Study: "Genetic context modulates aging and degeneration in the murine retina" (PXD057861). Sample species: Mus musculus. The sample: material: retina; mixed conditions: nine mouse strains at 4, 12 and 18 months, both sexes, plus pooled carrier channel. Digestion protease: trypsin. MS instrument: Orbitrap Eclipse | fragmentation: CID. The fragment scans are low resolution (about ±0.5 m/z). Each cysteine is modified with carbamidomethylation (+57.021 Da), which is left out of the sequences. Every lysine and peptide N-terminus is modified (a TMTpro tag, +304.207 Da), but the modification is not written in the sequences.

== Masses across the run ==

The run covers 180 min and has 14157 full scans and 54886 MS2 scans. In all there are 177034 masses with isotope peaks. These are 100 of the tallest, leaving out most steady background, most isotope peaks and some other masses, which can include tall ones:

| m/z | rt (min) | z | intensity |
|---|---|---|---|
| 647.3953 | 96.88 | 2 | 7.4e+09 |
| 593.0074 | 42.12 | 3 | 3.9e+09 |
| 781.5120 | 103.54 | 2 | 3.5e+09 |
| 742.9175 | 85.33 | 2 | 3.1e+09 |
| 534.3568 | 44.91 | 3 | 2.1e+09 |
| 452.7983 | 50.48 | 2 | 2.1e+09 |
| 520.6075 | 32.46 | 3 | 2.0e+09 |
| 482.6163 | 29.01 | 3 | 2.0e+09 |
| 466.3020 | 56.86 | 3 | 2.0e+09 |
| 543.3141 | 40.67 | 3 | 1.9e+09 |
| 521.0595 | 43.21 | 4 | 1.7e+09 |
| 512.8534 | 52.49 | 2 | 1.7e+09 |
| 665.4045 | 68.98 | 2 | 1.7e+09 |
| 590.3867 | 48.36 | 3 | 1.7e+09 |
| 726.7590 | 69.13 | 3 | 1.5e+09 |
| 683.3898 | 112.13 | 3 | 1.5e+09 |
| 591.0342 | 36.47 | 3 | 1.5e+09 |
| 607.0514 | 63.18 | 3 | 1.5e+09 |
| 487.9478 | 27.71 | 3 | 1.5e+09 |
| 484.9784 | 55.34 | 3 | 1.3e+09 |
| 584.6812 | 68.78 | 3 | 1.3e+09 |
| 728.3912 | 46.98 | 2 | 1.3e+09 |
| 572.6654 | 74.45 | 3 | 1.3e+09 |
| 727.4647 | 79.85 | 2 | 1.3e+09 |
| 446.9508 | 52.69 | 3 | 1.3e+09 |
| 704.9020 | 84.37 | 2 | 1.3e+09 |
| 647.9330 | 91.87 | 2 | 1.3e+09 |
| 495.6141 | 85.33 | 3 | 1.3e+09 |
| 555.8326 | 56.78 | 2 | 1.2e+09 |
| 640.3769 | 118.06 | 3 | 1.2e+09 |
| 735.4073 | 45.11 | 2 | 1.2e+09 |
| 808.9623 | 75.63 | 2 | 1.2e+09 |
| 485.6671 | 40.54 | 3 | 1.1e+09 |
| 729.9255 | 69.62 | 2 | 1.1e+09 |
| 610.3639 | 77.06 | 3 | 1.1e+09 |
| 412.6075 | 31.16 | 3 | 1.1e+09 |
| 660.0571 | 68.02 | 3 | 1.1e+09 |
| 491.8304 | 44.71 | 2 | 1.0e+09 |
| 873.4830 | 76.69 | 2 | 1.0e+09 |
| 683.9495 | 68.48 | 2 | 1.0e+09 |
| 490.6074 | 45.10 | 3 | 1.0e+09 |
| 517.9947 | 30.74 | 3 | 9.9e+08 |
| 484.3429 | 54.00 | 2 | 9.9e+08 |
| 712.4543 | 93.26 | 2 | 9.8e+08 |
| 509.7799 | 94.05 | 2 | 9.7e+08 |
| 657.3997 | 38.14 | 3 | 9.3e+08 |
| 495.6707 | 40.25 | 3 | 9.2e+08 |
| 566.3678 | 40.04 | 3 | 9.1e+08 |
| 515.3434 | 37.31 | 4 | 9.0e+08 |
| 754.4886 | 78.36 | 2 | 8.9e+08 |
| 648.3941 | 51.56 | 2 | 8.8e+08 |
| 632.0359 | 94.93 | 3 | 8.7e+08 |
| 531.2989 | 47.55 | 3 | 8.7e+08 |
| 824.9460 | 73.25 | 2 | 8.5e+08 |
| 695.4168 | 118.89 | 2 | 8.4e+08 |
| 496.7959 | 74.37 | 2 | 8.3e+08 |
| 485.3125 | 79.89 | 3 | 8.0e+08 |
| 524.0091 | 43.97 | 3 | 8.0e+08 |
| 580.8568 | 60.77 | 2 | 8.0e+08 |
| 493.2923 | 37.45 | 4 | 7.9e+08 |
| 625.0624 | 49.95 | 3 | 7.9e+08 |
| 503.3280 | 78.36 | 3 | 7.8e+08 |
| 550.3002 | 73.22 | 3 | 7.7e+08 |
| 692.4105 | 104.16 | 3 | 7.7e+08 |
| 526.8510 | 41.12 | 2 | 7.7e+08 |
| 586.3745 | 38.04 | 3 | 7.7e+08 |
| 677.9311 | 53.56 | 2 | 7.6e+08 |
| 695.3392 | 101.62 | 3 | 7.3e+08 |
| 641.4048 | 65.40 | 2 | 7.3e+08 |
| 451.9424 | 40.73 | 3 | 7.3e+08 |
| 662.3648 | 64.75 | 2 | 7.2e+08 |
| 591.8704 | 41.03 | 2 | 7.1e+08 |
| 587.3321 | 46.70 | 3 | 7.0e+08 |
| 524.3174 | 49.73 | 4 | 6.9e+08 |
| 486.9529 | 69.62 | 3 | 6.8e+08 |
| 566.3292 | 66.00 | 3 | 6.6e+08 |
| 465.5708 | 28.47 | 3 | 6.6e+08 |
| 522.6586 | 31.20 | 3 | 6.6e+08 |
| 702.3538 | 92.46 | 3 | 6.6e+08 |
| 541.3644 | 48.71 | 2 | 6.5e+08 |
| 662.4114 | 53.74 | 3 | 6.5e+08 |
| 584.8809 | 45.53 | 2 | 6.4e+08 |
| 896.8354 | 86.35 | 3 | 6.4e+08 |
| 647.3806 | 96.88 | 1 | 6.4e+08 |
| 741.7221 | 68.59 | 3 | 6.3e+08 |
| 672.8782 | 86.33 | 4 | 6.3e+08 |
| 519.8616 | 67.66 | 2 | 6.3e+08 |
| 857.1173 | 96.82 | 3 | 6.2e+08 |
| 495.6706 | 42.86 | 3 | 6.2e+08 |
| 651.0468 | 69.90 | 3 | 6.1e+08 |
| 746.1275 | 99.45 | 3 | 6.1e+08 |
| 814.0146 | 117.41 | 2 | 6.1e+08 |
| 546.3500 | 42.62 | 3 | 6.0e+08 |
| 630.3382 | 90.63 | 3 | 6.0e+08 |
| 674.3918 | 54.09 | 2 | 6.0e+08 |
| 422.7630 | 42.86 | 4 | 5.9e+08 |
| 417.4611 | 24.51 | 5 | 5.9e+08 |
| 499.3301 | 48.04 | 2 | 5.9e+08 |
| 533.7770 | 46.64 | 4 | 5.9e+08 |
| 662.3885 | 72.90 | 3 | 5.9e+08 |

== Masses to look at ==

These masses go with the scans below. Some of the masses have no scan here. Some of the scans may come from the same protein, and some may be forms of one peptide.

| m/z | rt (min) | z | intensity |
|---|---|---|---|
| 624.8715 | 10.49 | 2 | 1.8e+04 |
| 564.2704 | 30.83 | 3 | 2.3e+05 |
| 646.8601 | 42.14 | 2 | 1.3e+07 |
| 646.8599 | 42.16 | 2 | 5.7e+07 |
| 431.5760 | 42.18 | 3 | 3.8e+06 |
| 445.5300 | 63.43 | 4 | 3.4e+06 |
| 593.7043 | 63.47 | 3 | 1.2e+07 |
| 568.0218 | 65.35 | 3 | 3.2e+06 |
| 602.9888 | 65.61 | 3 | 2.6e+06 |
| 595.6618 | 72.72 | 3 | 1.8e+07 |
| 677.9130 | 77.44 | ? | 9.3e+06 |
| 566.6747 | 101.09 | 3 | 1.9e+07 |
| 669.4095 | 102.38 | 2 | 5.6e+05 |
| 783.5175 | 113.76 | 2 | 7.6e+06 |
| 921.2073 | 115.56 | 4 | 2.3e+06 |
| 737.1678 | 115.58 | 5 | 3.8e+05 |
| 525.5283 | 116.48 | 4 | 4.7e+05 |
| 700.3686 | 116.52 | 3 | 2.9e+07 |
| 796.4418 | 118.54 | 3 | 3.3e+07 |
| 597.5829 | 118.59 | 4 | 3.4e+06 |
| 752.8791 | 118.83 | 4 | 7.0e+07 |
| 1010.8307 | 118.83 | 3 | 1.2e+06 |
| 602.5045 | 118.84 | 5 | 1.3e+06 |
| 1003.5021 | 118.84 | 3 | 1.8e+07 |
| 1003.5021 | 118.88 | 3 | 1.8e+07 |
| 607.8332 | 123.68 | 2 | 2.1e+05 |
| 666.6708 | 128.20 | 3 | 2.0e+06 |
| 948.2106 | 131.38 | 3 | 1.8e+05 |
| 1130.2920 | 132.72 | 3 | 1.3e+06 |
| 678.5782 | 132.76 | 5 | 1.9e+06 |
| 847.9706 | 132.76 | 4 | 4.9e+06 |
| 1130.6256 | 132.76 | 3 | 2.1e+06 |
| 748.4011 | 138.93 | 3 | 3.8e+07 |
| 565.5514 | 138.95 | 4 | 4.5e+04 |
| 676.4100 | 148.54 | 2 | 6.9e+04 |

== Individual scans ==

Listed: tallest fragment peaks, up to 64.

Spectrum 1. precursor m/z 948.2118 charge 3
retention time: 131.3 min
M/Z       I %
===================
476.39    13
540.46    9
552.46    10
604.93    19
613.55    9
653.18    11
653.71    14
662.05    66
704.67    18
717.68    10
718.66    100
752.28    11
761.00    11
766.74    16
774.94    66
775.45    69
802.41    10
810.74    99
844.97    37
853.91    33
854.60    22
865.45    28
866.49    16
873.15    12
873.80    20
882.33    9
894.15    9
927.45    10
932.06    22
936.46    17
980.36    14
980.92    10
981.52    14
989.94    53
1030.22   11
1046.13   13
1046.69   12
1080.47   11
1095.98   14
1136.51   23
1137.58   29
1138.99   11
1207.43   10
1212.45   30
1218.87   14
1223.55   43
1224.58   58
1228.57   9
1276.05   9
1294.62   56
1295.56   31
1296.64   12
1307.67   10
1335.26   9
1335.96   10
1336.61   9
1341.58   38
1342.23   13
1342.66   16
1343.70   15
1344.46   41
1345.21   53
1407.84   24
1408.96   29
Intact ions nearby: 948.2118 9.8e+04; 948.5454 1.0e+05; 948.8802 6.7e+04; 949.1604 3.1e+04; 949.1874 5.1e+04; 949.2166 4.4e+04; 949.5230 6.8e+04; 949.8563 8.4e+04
Peaks accounted for: 653.18: y5; 752.28: y6; 865.45: y7; 1136.51: y10; 1223.55: y11; 1294.62: y12; 704.67: y13++; 761.00: y14++; 1212.45: y19++; 476.39: b3++; 604.93: b5++; 662.05: b6++; 718.66: b7++; 775.45: b8++; 810.74: b9++; 853.91: b10++; 932.06: b12++; 989.94: b13++; 1046.13: b14++; 844.97: b10-H2O++; 540.46: b4++ or y9++; 882.33: y16++ or b11++; 980.36: y8 or b13-H2O++; 1407.84: y13 or a7; 866.49: y7 iso1; 1295.56: y12 iso1
Peptide call: DKVQENLLASGVDLVTYITR [0.99]
Protein: V-type proton ATPase subunit C 1 (Atp6v1c1, Q9Z1G3)

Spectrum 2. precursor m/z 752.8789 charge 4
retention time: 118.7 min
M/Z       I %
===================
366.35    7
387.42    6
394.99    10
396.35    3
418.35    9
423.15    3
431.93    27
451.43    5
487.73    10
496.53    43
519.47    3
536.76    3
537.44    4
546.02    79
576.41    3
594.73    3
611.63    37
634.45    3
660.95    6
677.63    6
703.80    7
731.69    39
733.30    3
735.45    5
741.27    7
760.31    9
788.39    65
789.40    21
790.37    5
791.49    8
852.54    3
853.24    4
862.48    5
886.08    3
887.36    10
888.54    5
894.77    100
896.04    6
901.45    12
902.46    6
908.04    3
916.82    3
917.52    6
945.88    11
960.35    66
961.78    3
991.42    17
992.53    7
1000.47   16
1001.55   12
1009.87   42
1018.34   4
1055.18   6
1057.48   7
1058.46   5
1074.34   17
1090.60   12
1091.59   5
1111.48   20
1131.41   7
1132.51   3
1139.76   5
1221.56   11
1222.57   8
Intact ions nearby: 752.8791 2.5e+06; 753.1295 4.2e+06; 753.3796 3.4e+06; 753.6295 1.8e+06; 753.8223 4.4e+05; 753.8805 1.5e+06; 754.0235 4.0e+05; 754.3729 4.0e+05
Peaks accounted for: 634.45: y5; 731.69: y6; 788.39: y7; 394.99: y7++; 901.45: y8; 894.77: y15++; 960.35: y16++; 1009.87: y17++; 1074.34: y18++; 418.35: b1; 519.47: b2; 576.41: b3; 791.49: b5; 862.48: b6; 431.93: b6++; 991.42: b7; 496.53: b7++; 1090.60: b8; 546.02: b8++; 1221.56: b9; 852.54: b13++; 1111.48: b17++; 1139.76: b18++; 1000.47: y17-H2O++; 789.40: y7 iso1; 902.46: y8 iso1; 992.53: b7 iso1; 1091.59: b8 iso1; 1222.57: b9 iso1
Peptide call: ITGTNAEVMPAQWEFQIGPCEGIR [0.99]
Protein: Glutamine synthetase (Glul, P15105)

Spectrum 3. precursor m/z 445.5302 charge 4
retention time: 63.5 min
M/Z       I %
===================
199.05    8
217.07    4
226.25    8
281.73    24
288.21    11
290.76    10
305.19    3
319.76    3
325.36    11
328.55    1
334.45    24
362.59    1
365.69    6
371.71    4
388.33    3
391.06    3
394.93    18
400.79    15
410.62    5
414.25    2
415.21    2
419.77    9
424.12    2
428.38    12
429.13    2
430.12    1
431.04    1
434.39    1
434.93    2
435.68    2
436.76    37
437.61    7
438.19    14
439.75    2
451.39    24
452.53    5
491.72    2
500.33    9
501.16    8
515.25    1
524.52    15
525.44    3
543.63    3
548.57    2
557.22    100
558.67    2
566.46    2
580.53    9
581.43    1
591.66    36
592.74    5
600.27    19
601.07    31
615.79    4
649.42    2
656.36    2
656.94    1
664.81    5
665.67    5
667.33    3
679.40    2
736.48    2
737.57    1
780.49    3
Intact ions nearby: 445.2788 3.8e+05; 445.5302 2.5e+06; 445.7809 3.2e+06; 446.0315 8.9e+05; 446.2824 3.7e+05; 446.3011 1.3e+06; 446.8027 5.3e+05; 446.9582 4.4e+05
Peaks accounted for: 451.39: y1; 226.25: y1++; 580.53: y2; 290.76: y2++; 667.33: y3; 334.45: y3++; 780.49: y4; 500.33: b6++; 557.22: b7++; 600.27: b8++; 664.81: b9++; 591.66: b8-H2O++; 452.53: y1 iso1; 581.43: y2 iso1
Peptide call: LNRPLTLSEK [0.90]
Protein: Aconitate hydratase, mitochondrial (Aco2, Q99KI0)

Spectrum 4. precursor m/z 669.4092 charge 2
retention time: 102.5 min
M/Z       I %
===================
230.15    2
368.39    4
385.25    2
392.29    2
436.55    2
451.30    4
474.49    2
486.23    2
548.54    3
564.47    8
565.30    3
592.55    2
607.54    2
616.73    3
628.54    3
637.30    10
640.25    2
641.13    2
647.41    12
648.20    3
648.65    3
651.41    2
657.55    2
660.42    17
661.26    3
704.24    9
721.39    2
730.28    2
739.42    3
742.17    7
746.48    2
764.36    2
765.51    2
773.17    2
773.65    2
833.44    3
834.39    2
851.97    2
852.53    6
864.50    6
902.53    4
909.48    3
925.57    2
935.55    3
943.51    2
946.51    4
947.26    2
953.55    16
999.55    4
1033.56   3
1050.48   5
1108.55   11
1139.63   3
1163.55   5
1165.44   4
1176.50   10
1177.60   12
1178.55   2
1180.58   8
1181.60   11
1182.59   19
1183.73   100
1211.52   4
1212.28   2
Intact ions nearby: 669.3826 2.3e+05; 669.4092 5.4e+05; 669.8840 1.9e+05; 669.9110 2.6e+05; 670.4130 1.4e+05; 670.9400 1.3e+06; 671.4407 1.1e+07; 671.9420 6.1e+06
Peaks accounted for: 385.25: y3; 833.44: y7; 946.51: y8; 739.42: b4; 852.53: b5; 953.55: b6; 1050.48: b7; 1163.55: b8; 935.55: b6-H2O; 564.47: a3; 660.42: prec-H2O++
Peptide call: SLSFLTPLR [0.99]
Protein: Endophilin-B2 (Sh3glb2, Q8R3V5)

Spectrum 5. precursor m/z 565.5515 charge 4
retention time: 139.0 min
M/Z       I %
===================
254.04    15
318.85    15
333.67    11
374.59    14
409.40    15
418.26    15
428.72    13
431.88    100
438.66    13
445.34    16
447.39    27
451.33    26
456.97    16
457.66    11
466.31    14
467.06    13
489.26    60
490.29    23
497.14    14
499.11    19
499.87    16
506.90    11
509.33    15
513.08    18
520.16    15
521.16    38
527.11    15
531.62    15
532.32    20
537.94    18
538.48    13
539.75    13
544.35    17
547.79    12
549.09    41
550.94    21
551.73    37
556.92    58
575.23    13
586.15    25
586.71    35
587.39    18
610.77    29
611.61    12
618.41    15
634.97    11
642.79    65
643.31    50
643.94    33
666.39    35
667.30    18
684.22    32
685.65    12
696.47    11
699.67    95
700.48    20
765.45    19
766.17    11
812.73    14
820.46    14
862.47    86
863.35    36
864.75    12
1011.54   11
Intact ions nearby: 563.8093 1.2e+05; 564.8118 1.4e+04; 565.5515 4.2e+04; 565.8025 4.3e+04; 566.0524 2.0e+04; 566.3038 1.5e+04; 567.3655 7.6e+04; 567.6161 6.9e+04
Peaks accounted for: 409.40: y3; 538.48: y4; 666.39: y6; 765.45: y7; 862.47: y8; 431.88: y8++; 618.41: y11++; 820.46: y14++; 418.26: b1; 489.26: b2; 642.79: b8++; 699.67: b9++; 490.29: b2 iso1; 667.30: y6 iso1; 863.35: y8 iso1
Peptide call: LAMQEFM(ox)ILPVGAESFR [0.60]; else LAM(ox)QEFMILPVGAESFR [0.40]
Same sequence; the site is what is uncertain.
Protein: Gamma-enolase (Eno2, P17183)

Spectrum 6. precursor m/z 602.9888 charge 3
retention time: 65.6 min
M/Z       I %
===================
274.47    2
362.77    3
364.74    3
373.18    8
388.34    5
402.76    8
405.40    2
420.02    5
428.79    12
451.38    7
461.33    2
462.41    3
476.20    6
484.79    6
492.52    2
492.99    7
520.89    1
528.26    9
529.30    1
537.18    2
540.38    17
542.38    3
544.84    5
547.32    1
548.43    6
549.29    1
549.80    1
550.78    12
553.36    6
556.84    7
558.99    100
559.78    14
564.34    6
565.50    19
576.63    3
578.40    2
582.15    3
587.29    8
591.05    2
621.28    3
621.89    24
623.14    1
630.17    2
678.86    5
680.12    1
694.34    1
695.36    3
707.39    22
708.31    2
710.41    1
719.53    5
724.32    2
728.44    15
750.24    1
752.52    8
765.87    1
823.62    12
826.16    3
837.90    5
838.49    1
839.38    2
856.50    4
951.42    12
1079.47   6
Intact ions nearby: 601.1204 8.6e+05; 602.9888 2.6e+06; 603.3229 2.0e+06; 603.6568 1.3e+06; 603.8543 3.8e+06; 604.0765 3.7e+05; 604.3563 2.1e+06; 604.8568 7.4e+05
Peaks accounted for: 565.50: y2; 728.44: y3; 364.74: y3++; 856.50: y4; 428.79: y4++; 550.78: y6++; 707.39: b4; 402.76: b5++; 951.42: b6; 476.20: b6++; 1079.47: b7; 540.38: b7++; 621.89: b8++; 837.90: b9++; 558.99: b9+++; 548.43: y2-NH3; 549.29: y2-NH3 iso1; 708.31: b4 iso1
Peptide call: TGDEPFQYKN [0.99]
Protein: Glutamine synthetase (Glul, P15105)

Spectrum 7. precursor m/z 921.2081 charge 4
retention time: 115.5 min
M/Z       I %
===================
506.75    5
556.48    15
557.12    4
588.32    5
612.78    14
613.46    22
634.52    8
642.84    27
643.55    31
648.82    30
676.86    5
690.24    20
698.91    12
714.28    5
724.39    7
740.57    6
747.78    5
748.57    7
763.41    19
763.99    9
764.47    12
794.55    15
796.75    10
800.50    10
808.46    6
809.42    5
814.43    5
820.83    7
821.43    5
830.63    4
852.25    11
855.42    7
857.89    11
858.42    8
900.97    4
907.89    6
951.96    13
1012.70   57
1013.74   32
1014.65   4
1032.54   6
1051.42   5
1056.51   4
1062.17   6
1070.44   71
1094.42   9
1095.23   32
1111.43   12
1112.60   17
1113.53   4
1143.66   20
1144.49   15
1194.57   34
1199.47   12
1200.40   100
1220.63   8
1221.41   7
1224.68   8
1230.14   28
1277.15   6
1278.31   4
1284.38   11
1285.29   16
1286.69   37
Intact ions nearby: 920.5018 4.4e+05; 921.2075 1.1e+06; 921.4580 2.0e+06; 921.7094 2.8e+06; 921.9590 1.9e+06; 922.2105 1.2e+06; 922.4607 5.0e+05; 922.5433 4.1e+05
Peaks accounted for: 588.32: y5; 1284.38: y12; 642.84: y12++; 747.78: y14++; 1012.70: y16++; 1070.44: y17++; 1194.57: y19++; 796.75: y19+++; 857.89: y21+++; 808.46: b4; 1111.43: b7; 1224.68: b8; 1199.47: b16++; 1094.42: b14++ or b7-NH3
Peptide call: VCEDFGVIATFDPKPIPGNWNGAGCHTN [0.90]
Protein: Glutamine synthetase (Glul, P15105)

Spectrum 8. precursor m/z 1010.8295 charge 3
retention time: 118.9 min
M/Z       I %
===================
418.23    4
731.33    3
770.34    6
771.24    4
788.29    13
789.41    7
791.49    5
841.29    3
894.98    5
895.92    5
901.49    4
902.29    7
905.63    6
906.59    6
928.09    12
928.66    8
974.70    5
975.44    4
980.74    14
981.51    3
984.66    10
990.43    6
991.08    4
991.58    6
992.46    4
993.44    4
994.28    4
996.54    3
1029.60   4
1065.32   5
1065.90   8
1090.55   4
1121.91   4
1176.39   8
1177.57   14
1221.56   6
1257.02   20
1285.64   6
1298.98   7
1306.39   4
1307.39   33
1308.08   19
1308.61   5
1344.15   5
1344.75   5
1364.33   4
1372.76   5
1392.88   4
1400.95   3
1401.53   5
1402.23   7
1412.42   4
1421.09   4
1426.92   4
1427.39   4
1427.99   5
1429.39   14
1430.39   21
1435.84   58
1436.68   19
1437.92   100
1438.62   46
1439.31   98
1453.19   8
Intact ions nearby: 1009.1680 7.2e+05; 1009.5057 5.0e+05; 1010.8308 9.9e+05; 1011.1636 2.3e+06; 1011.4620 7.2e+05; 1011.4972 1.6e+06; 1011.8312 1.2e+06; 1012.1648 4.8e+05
Relative to scan 2, the neutral mass is about 21.98 Da heavier. The peaks in common include scan 2's b1, b5, b7, b8, b9, y6, y7 and y8. Shifted by that mass, divided by the ion's charge: scan 2's y15++ to 905.63.
Peaks accounted for: 731.33: y6; 788.29: y7; 901.49: y8; 1029.60: y9; 1176.39: y10; 905.63: y15++; 1177.57: y20++; 1257.02: y22++; 1307.39: y23++; 418.23: b1; 791.49: b5; 991.58: b7; 1090.55: b8; 1221.56: b9; 928.09: b14++; 770.34: y7-H2O; 789.41: y7 iso1
Peptide call: ITGTNAEVMPAQWEFQIGPCEGIR with a sodium ion in place of a proton (+21.982 Da); the site is not settled [0.90]
Protein: Glutamine synthetase (Glul, P15105)

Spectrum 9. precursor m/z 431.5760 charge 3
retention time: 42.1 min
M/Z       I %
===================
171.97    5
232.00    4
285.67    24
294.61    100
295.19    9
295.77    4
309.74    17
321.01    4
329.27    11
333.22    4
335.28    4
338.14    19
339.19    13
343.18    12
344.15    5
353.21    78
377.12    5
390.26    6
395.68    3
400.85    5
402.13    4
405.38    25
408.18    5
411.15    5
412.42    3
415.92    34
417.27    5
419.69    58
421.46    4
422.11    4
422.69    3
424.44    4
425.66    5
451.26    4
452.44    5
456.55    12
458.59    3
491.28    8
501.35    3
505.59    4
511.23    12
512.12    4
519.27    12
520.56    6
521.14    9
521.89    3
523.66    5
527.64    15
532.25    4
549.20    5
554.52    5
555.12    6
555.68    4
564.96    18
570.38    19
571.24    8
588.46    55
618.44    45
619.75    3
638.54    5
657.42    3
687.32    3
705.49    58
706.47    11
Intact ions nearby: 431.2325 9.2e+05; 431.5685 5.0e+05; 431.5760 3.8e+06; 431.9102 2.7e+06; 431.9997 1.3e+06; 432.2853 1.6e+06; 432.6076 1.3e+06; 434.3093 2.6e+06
Peaks accounted for: 390.26: y3; 491.28: y4; 588.46: y5; 294.61: y5++; 338.14: y6++; 519.27: b2; 618.44: b3; 309.74: b3++; 705.49: b4; 353.21: b4++; 570.38: y5-H2O; 285.67: y5-H2O++; 329.27: y6-H2O++; 501.35: b2-H2O; 571.24: y5-H2O iso1; 706.47: b4 iso1
Peptide call: VDVSPTSQR [0.99]
Protein: Aconitate hydratase, mitochondrial (Aco2, Q99KI0)

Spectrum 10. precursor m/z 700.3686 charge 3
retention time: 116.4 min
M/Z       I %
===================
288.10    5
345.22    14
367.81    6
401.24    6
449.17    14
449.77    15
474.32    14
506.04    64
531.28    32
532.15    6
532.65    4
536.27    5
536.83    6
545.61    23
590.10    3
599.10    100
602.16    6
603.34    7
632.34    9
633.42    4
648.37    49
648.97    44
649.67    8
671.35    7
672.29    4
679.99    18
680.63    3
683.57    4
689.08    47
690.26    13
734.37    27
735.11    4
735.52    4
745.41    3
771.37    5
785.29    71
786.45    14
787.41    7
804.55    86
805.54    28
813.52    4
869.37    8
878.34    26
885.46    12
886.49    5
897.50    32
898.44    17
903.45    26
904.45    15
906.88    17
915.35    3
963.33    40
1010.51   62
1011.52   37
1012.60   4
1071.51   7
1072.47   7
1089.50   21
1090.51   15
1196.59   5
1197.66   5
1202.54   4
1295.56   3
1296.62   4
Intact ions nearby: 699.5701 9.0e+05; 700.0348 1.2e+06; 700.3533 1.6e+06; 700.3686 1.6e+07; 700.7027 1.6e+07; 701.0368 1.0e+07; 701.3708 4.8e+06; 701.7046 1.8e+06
Peaks accounted for: 288.10: y2; 345.22: y3; 474.32: y4; 531.28: y5; 632.34: y6; 903.45: y9; 1089.50: y10; 545.61: y10++; 1202.54: y11; 683.57: y12++; 603.34: b3; 734.37: b4; 897.50: b5; 1010.51: b6; 1196.59: b7; 1295.56: b8; 648.37: b8++; 785.29: b11++; 813.52: b12++; 878.34: b13++; 906.88: b14++; 963.33: b15++; 671.35: y7-H2O; 885.46: y9-H2O; 1071.51: y10-H2O; 536.27: y10-H2O++; 804.55: b12-H2O++ or y8; 532.15: y5 iso1; 633.42: y6 iso1; 886.49: y9-H2O iso1; 898.44: b5 iso1; 904.45: y9 iso1; 1011.52: b6 iso1; 1090.51: y10 iso1; 1296.62: b8 iso1
Peptide call: VQAMYIWVDGTGEGLR [0.99]
Protein: Glutamine synthetase (Glul, P15105)

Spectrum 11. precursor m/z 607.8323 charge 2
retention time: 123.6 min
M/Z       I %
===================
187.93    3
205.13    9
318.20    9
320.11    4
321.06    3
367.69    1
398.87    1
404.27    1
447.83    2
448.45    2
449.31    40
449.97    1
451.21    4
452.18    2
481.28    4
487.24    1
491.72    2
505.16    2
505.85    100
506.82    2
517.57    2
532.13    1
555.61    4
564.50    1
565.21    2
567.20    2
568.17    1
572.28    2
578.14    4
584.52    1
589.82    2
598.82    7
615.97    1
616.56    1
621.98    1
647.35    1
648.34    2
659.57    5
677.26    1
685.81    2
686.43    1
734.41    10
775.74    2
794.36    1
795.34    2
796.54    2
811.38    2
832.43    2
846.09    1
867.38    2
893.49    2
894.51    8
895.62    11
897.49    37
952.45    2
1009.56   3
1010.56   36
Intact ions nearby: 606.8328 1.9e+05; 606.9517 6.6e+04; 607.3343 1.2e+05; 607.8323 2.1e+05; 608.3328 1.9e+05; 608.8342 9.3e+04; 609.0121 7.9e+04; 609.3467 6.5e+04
Relative to scan 10, the neutral mass is about 884.43 Da lighter. Shared peaks include scan 10's b4, b5 and b6. Moved by the same mass: scan 10's y10 to 205.13 (y1 here), y11 to 318.20 (y2 here).
Peaks accounted for: 205.13: y1; 318.20: y2; 481.28: y3; 734.41: b4; 897.49: b5; 1010.56: b6; 598.82: prec-H2O++
Peptide call: VQAMYIW [0.98]
Protein: Glutamine synthetase (Glul, P15105)

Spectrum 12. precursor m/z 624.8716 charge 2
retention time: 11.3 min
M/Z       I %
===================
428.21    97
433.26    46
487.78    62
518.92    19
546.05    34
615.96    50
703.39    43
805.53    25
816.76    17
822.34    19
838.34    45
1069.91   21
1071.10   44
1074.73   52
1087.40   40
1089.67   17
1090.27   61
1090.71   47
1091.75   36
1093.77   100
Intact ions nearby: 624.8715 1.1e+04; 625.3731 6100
Peaks accounted for: none made
Peptide call: no peptide assigned

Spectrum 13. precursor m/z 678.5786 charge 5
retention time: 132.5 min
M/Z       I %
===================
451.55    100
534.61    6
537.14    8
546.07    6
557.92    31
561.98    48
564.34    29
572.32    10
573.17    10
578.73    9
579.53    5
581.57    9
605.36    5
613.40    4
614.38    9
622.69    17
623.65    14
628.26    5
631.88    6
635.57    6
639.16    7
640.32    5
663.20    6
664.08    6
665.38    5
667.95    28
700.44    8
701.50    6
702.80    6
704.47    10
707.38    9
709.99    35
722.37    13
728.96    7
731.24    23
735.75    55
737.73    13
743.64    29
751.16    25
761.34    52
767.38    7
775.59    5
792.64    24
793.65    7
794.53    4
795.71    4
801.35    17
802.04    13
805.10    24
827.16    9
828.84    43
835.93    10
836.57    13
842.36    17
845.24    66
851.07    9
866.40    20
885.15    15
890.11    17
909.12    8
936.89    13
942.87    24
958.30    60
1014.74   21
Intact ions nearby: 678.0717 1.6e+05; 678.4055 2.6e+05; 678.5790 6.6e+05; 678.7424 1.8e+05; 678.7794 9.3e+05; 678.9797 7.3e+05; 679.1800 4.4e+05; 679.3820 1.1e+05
Peaks accounted for: 451.55: y1; 564.34: y2; 665.38: y3; 722.37: y4; 581.57: y9++; 851.07: y14++; 605.36: b3; 751.16: b11++; 845.24: b13++; 958.30: b15++; 1014.74: b16++; 704.47: y4-H2O; 775.59: y5-H2O
Peptide call: NDANPETHAFVTSPEIVTALAIAGTLK [0.99]
Protein: Aconitate hydratase, mitochondrial (Aco2, Q99KI0)

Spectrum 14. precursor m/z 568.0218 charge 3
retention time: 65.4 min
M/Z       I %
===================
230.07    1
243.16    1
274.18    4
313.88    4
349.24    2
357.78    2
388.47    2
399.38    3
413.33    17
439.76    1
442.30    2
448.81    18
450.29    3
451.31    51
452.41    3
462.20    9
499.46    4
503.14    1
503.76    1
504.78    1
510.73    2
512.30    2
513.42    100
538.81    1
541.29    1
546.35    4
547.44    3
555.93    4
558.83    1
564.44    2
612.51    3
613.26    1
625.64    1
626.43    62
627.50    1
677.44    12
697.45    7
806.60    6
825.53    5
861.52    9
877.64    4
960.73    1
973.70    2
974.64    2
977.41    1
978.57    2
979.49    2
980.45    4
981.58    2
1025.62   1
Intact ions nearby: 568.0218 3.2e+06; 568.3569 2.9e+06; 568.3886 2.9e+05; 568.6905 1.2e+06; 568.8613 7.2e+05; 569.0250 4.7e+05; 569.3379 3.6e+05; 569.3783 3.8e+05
Peaks accounted for: 451.31: y1; 564.44: y2; 677.44: y3; 806.60: y4; 877.64: y5; 442.30: b1; 313.88: b3++; 697.45: b4; 349.24: b4++; 825.53: b5; 413.33: b5++; 448.81: b6++; 1025.62: b7; 546.35: y2-H2O; 513.42: b7++ or b2; 626.43: b3 or b9++; 452.41: y1 iso1
Peptide call: HALAQAELLK [0.99]
Protein: Secretory carrier-associated membrane protein 1 (Scamp1, Q8K021)

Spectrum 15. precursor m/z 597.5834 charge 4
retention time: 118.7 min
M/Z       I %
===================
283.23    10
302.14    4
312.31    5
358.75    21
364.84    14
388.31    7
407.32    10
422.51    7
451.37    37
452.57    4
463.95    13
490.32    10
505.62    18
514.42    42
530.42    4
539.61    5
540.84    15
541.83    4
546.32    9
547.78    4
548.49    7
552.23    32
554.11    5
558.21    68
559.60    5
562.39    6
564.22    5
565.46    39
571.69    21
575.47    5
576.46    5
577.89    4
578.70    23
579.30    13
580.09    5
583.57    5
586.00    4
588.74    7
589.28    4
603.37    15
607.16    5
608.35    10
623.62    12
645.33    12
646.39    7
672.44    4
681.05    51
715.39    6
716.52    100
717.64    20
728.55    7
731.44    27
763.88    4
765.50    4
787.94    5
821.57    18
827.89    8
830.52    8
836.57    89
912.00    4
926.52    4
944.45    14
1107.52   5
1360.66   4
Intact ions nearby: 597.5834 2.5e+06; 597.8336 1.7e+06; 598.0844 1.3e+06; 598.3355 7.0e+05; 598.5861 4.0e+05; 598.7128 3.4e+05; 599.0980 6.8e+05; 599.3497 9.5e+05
Peaks accounted for: 451.37: y1; 565.46: y2; 283.23: y2++; 728.55: y3; 364.84: y3++; 571.69: y7++; 1360.66: y9; 731.44: y10++; 787.94: y11++; 836.57: y12++; 490.32: b2; 603.37: b3; 716.52: b4; 358.75: b4++; 407.32: b5++; 926.52: b6; 463.95: b6++; 623.62: b9++; 830.52: b13++; 912.00: b14++; 821.57: b13-H2O++; 575.47: a3; 514.42: y6++ or b7++; 681.05: y9++ or b10++; 717.64: b4 iso1
Peptide call: QGLLPLTFADPSDYNK [0.99]
Protein: Aconitate hydratase, mitochondrial (Aco2, Q99KI0)

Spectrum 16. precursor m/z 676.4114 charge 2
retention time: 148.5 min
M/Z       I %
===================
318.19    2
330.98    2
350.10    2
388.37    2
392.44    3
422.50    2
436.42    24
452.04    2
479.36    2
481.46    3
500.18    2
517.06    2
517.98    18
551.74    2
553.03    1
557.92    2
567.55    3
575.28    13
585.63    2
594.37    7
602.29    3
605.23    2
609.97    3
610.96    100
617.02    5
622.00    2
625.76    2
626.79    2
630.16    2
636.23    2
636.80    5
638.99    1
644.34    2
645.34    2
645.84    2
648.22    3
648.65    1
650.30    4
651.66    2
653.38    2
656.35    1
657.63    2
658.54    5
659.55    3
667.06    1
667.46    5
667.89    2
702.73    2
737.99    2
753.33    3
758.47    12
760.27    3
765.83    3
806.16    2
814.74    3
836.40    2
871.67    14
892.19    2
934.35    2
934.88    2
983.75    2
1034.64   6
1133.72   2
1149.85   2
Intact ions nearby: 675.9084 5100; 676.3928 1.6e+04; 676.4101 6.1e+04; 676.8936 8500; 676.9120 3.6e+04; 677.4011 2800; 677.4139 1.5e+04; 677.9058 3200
Peaks accounted for: 481.46: y4; 594.37: y5; 758.47: b4; 871.67: b5; 1034.64: b6; 667.46: prec-H2O++
Peptide call: NLLILYDAI [0.80]
Protein: Transportin-1 (Tnpo1, Q8BFY9) (or a close relative), if the peptide is right

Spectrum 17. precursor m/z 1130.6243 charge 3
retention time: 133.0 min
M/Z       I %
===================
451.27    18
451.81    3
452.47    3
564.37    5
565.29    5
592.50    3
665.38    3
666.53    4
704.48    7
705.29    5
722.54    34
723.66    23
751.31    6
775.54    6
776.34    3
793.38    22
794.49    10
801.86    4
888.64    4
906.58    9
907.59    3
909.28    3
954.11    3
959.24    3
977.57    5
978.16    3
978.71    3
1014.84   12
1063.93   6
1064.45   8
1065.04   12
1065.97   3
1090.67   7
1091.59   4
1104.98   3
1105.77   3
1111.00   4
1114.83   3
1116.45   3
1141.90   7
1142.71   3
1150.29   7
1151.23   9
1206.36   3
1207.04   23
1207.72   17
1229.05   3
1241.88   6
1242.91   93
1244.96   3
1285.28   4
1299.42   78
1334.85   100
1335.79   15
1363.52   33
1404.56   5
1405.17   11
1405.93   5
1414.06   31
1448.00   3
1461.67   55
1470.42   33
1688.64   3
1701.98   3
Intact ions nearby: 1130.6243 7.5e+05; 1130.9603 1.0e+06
Relative to scan 13, the neutral mass is about 0.99 Da heavier. The peaks in common include that scan's b11++, b16++, y1, y2, y3 and y4.
Peaks accounted for: 451.27: y1; 564.37: y2; 665.38: y3; 722.54: y4; 793.38: y5; 906.58: y6; 977.57: y7; 1090.67: y8; 751.31: b11++; 801.86: b12++; 1014.84: b16++; 1064.45: b17++; 1207.04: b20++; 1242.91: b21++; 1299.42: b22++; 1334.85: b23++; 1363.52: b24++; 1414.06: b25++; 1470.42: b26++; 704.48: y4-H2O; 775.54: y5-H2O; 888.64: y6-H2O; 1405.17: b25-NH3++ or b25-H2O++; 1461.67: b26-NH3++ or b26-H2O++; 794.49: y5 iso1; 907.59: y6 iso1; 1091.59: y8 iso1
Peptide call: N(deam)DANPETHAFVTSPEIVTALAIAGTLK [0.60]; else NDAN(deam)PETHAFVTSPEIVTALAIAGTLK [0.35]
Same sequence; the site is what is uncertain.
Protein: Aconitate hydratase, mitochondrial (Aco2, Q99KI0)

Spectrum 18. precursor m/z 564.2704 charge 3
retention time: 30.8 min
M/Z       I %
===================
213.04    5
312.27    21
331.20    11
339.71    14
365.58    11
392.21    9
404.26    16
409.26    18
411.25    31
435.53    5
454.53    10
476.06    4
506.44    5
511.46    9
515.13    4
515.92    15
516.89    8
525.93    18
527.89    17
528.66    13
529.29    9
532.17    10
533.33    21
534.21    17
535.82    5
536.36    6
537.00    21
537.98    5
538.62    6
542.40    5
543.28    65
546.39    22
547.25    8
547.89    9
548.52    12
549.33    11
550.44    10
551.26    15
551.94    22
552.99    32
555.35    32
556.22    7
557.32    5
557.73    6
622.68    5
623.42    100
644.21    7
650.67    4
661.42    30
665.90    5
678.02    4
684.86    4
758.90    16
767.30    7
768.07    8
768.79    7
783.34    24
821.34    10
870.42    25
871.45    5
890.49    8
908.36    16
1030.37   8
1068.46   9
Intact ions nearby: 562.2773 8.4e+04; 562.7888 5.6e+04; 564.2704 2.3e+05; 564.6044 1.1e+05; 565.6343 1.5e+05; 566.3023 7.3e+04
Peaks accounted for: 411.25: y3; 623.42: y5; 783.34: y6; 392.21: y6++; 870.42: y7; 1030.37: y8; 515.92: y8++; 644.21: y10++; 404.26: b1; 533.33: b2; 661.42: b3; 821.34: b4; 908.36: b5; 1068.46: b6; 758.90: b10++; 890.49: b5-H2O; 525.93: b6-H2O++; 312.27: y2 or y5++; 871.45: y7 iso1
Peptide call: VEQCSCPDVHR [0.99]
Protein: Somatomedin-B and thrombospondin type-1 domain-containing protein (Sbspon, Q3UPR9)

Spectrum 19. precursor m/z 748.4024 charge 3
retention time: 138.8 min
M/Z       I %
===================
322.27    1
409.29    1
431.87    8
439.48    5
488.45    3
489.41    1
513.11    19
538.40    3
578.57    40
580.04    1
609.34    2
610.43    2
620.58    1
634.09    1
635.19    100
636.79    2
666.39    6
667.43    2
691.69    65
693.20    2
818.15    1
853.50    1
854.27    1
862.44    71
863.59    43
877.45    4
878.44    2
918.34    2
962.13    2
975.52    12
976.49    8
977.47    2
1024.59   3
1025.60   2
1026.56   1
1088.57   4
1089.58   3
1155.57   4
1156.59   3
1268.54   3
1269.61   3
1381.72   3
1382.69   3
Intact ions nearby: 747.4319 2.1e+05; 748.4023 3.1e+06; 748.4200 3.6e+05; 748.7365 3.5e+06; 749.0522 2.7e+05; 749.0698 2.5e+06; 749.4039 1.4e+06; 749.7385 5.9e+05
Peaks accounted for: 538.40: y4; 609.34: y5; 666.39: y6; 862.44: y8; 431.87: y8++; 975.52: y9; 488.45: y9++; 1088.57: y10; 877.45: b5; 1024.59: b6; 513.11: b6++; 1155.57: b7; 578.57: b7++; 1268.54: b8; 635.19: b8++; 1381.72: b9; 691.69: b9++; 667.43: y6 iso1; 863.59: y8 iso1; 878.44: b5 iso1; 976.49: y9 iso1; 1025.60: b6 iso1; 1089.58: y10 iso1; 1156.59: b7 iso1; 1382.69: b9 iso1
Peptide call: LAMQEFMILPVGAESFR [0.99]
Protein: Gamma-enolase (Eno2, P17183)

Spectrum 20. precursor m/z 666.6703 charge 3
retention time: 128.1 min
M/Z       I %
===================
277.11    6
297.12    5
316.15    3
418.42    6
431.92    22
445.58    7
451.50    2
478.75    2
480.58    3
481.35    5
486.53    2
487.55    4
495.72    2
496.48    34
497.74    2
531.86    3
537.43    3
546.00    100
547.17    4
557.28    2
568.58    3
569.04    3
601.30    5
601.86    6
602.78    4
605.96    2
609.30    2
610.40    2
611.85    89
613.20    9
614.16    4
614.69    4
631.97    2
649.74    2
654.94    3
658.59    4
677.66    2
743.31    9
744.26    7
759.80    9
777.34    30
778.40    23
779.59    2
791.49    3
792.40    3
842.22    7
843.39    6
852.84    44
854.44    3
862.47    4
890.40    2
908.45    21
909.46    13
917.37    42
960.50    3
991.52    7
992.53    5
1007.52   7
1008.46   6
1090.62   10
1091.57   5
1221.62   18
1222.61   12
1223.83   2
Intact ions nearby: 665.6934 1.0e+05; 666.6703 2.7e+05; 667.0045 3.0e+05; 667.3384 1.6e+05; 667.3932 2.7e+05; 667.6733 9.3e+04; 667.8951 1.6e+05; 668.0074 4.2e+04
Compared with scan 2, the neutral mass is about 1010.50 Da lighter. The peaks in common include that scan's b6, b6++, b7, b7++, b8, b8++, b9 and b13++.
Peaks accounted for: 481.35: y3; 609.30: y4; 777.34: y6; 908.45: y7; 1007.52: y8; 418.42: b1; 791.49: b5; 862.47: b6; 431.92: b6++; 991.52: b7; 496.48: b7++; 1090.62: b8; 546.00: b8++; 1221.62: b9; 759.80: b12++; 852.84: b13++; 917.37: b14++; 277.11: y2-H2O; 890.40: y7-H2O; 909.46: y7 iso1; 992.53: b7 iso1; 1008.46: y8 iso1; 1091.57: b8 iso1; 1222.61: b9 iso1
Peptide call: ITGTNAEVMPAQWEF [0.90]
Protein: Glutamine synthetase (Glul, P15105)

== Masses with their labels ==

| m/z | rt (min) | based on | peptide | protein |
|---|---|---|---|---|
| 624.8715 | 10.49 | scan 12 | unassigned | - |
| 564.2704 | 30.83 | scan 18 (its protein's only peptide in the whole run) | VEQCSCPDVHR | Sbspon (rests on one peptide) |
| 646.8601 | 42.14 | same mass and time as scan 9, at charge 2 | VDVSPTSQR | Aco2 |
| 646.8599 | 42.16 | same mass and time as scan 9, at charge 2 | VDVSPTSQR | Aco2 |
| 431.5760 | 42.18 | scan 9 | VDVSPTSQR | Aco2 |
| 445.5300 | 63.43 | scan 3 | LNRPLTLSEK | Aco2 |
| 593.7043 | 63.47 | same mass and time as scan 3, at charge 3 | LNRPLTLSEK | Aco2 |
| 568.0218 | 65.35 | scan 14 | HALAQAELLK | Scamp1 |
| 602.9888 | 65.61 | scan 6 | TGDEPFQYKN | Glul |
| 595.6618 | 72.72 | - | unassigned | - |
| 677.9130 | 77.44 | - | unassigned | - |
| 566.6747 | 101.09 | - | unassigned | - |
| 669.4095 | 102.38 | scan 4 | SLSFLTPLR | Sh3glb2 |
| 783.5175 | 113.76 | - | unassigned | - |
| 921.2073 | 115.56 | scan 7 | VCEDFGVIATFDPKPIPGNWNGAGCHTN | Glul |
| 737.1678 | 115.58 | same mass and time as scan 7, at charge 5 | VCEDFGVIATFDPKPIPGNWNGAGCHTN | Glul |
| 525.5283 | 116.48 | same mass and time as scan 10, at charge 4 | VQAMYIWVDGTGEGLR | Glul |
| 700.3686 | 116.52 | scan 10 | VQAMYIWVDGTGEGLR | Glul |
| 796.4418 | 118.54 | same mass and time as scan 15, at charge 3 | QGLLPLTFADPSDYNK | Aco2 |
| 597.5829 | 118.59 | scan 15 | QGLLPLTFADPSDYNK | Aco2 |
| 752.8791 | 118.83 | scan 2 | ITGTNAEVMPAQWEFQIGPCEGIR | Glul |
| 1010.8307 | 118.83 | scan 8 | ITGTNAEVMPAQWEFQIGPCEGIR, carrying a sodium ion in place of a proton (+21.982 Da) at an undetermined site | Glul |
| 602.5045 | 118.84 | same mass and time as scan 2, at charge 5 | ITGTNAEVMPAQWEFQIGPCEGIR | Glul |
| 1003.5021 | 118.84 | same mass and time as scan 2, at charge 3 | ITGTNAEVMPAQWEFQIGPCEGIR | Glul |
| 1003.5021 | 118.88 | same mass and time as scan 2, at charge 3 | ITGTNAEVMPAQWEFQIGPCEGIR | Glul |
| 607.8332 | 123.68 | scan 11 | VQAMYIW | Glul |
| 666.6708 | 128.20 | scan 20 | ITGTNAEVMPAQWEF | Glul |
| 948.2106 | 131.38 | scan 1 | DKVQENLLASGVDLVTYITR | Atp6v1c1 |
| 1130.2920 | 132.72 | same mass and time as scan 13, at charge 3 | NDANPETHAFVTSPEIVTALAIAGTLK | Aco2 |
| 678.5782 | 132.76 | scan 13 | NDANPETHAFVTSPEIVTALAIAGTLK | Aco2 |
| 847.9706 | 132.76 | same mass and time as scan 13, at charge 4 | NDANPETHAFVTSPEIVTALAIAGTLK | Aco2 |
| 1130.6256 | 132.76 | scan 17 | N(deam)DANPETHAFVTSPEIVTALAIAGTLK (site uncertain) | Aco2 |
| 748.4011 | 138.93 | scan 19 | LAMQEFMILPVGAESFR | Eno2 |
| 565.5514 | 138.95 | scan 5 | LAMQEFM(ox)ILPVGAESFR (site uncertain) | Eno2 |
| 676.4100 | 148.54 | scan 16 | NLLILYDAI (uncertain) | Tnpo1 (or a close relative), if the peptide is right |

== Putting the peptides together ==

- Scans 2, 6, 7, 8, 10, 11 and 20: 6 peptides of Glutamine synthetase (Glul, P15105). These scans cover residues 26-41, 190-213, 228-255 and 364-373 of its 373 residues.
- Scans 3, 9, 13, 15 and 17: 4 peptides of Aconitate hydratase, mitochondrial (Aco2, Q99KI0). These scans cover residues 59-68, 480-506, 556-564 and 702-717 of its 780 residues.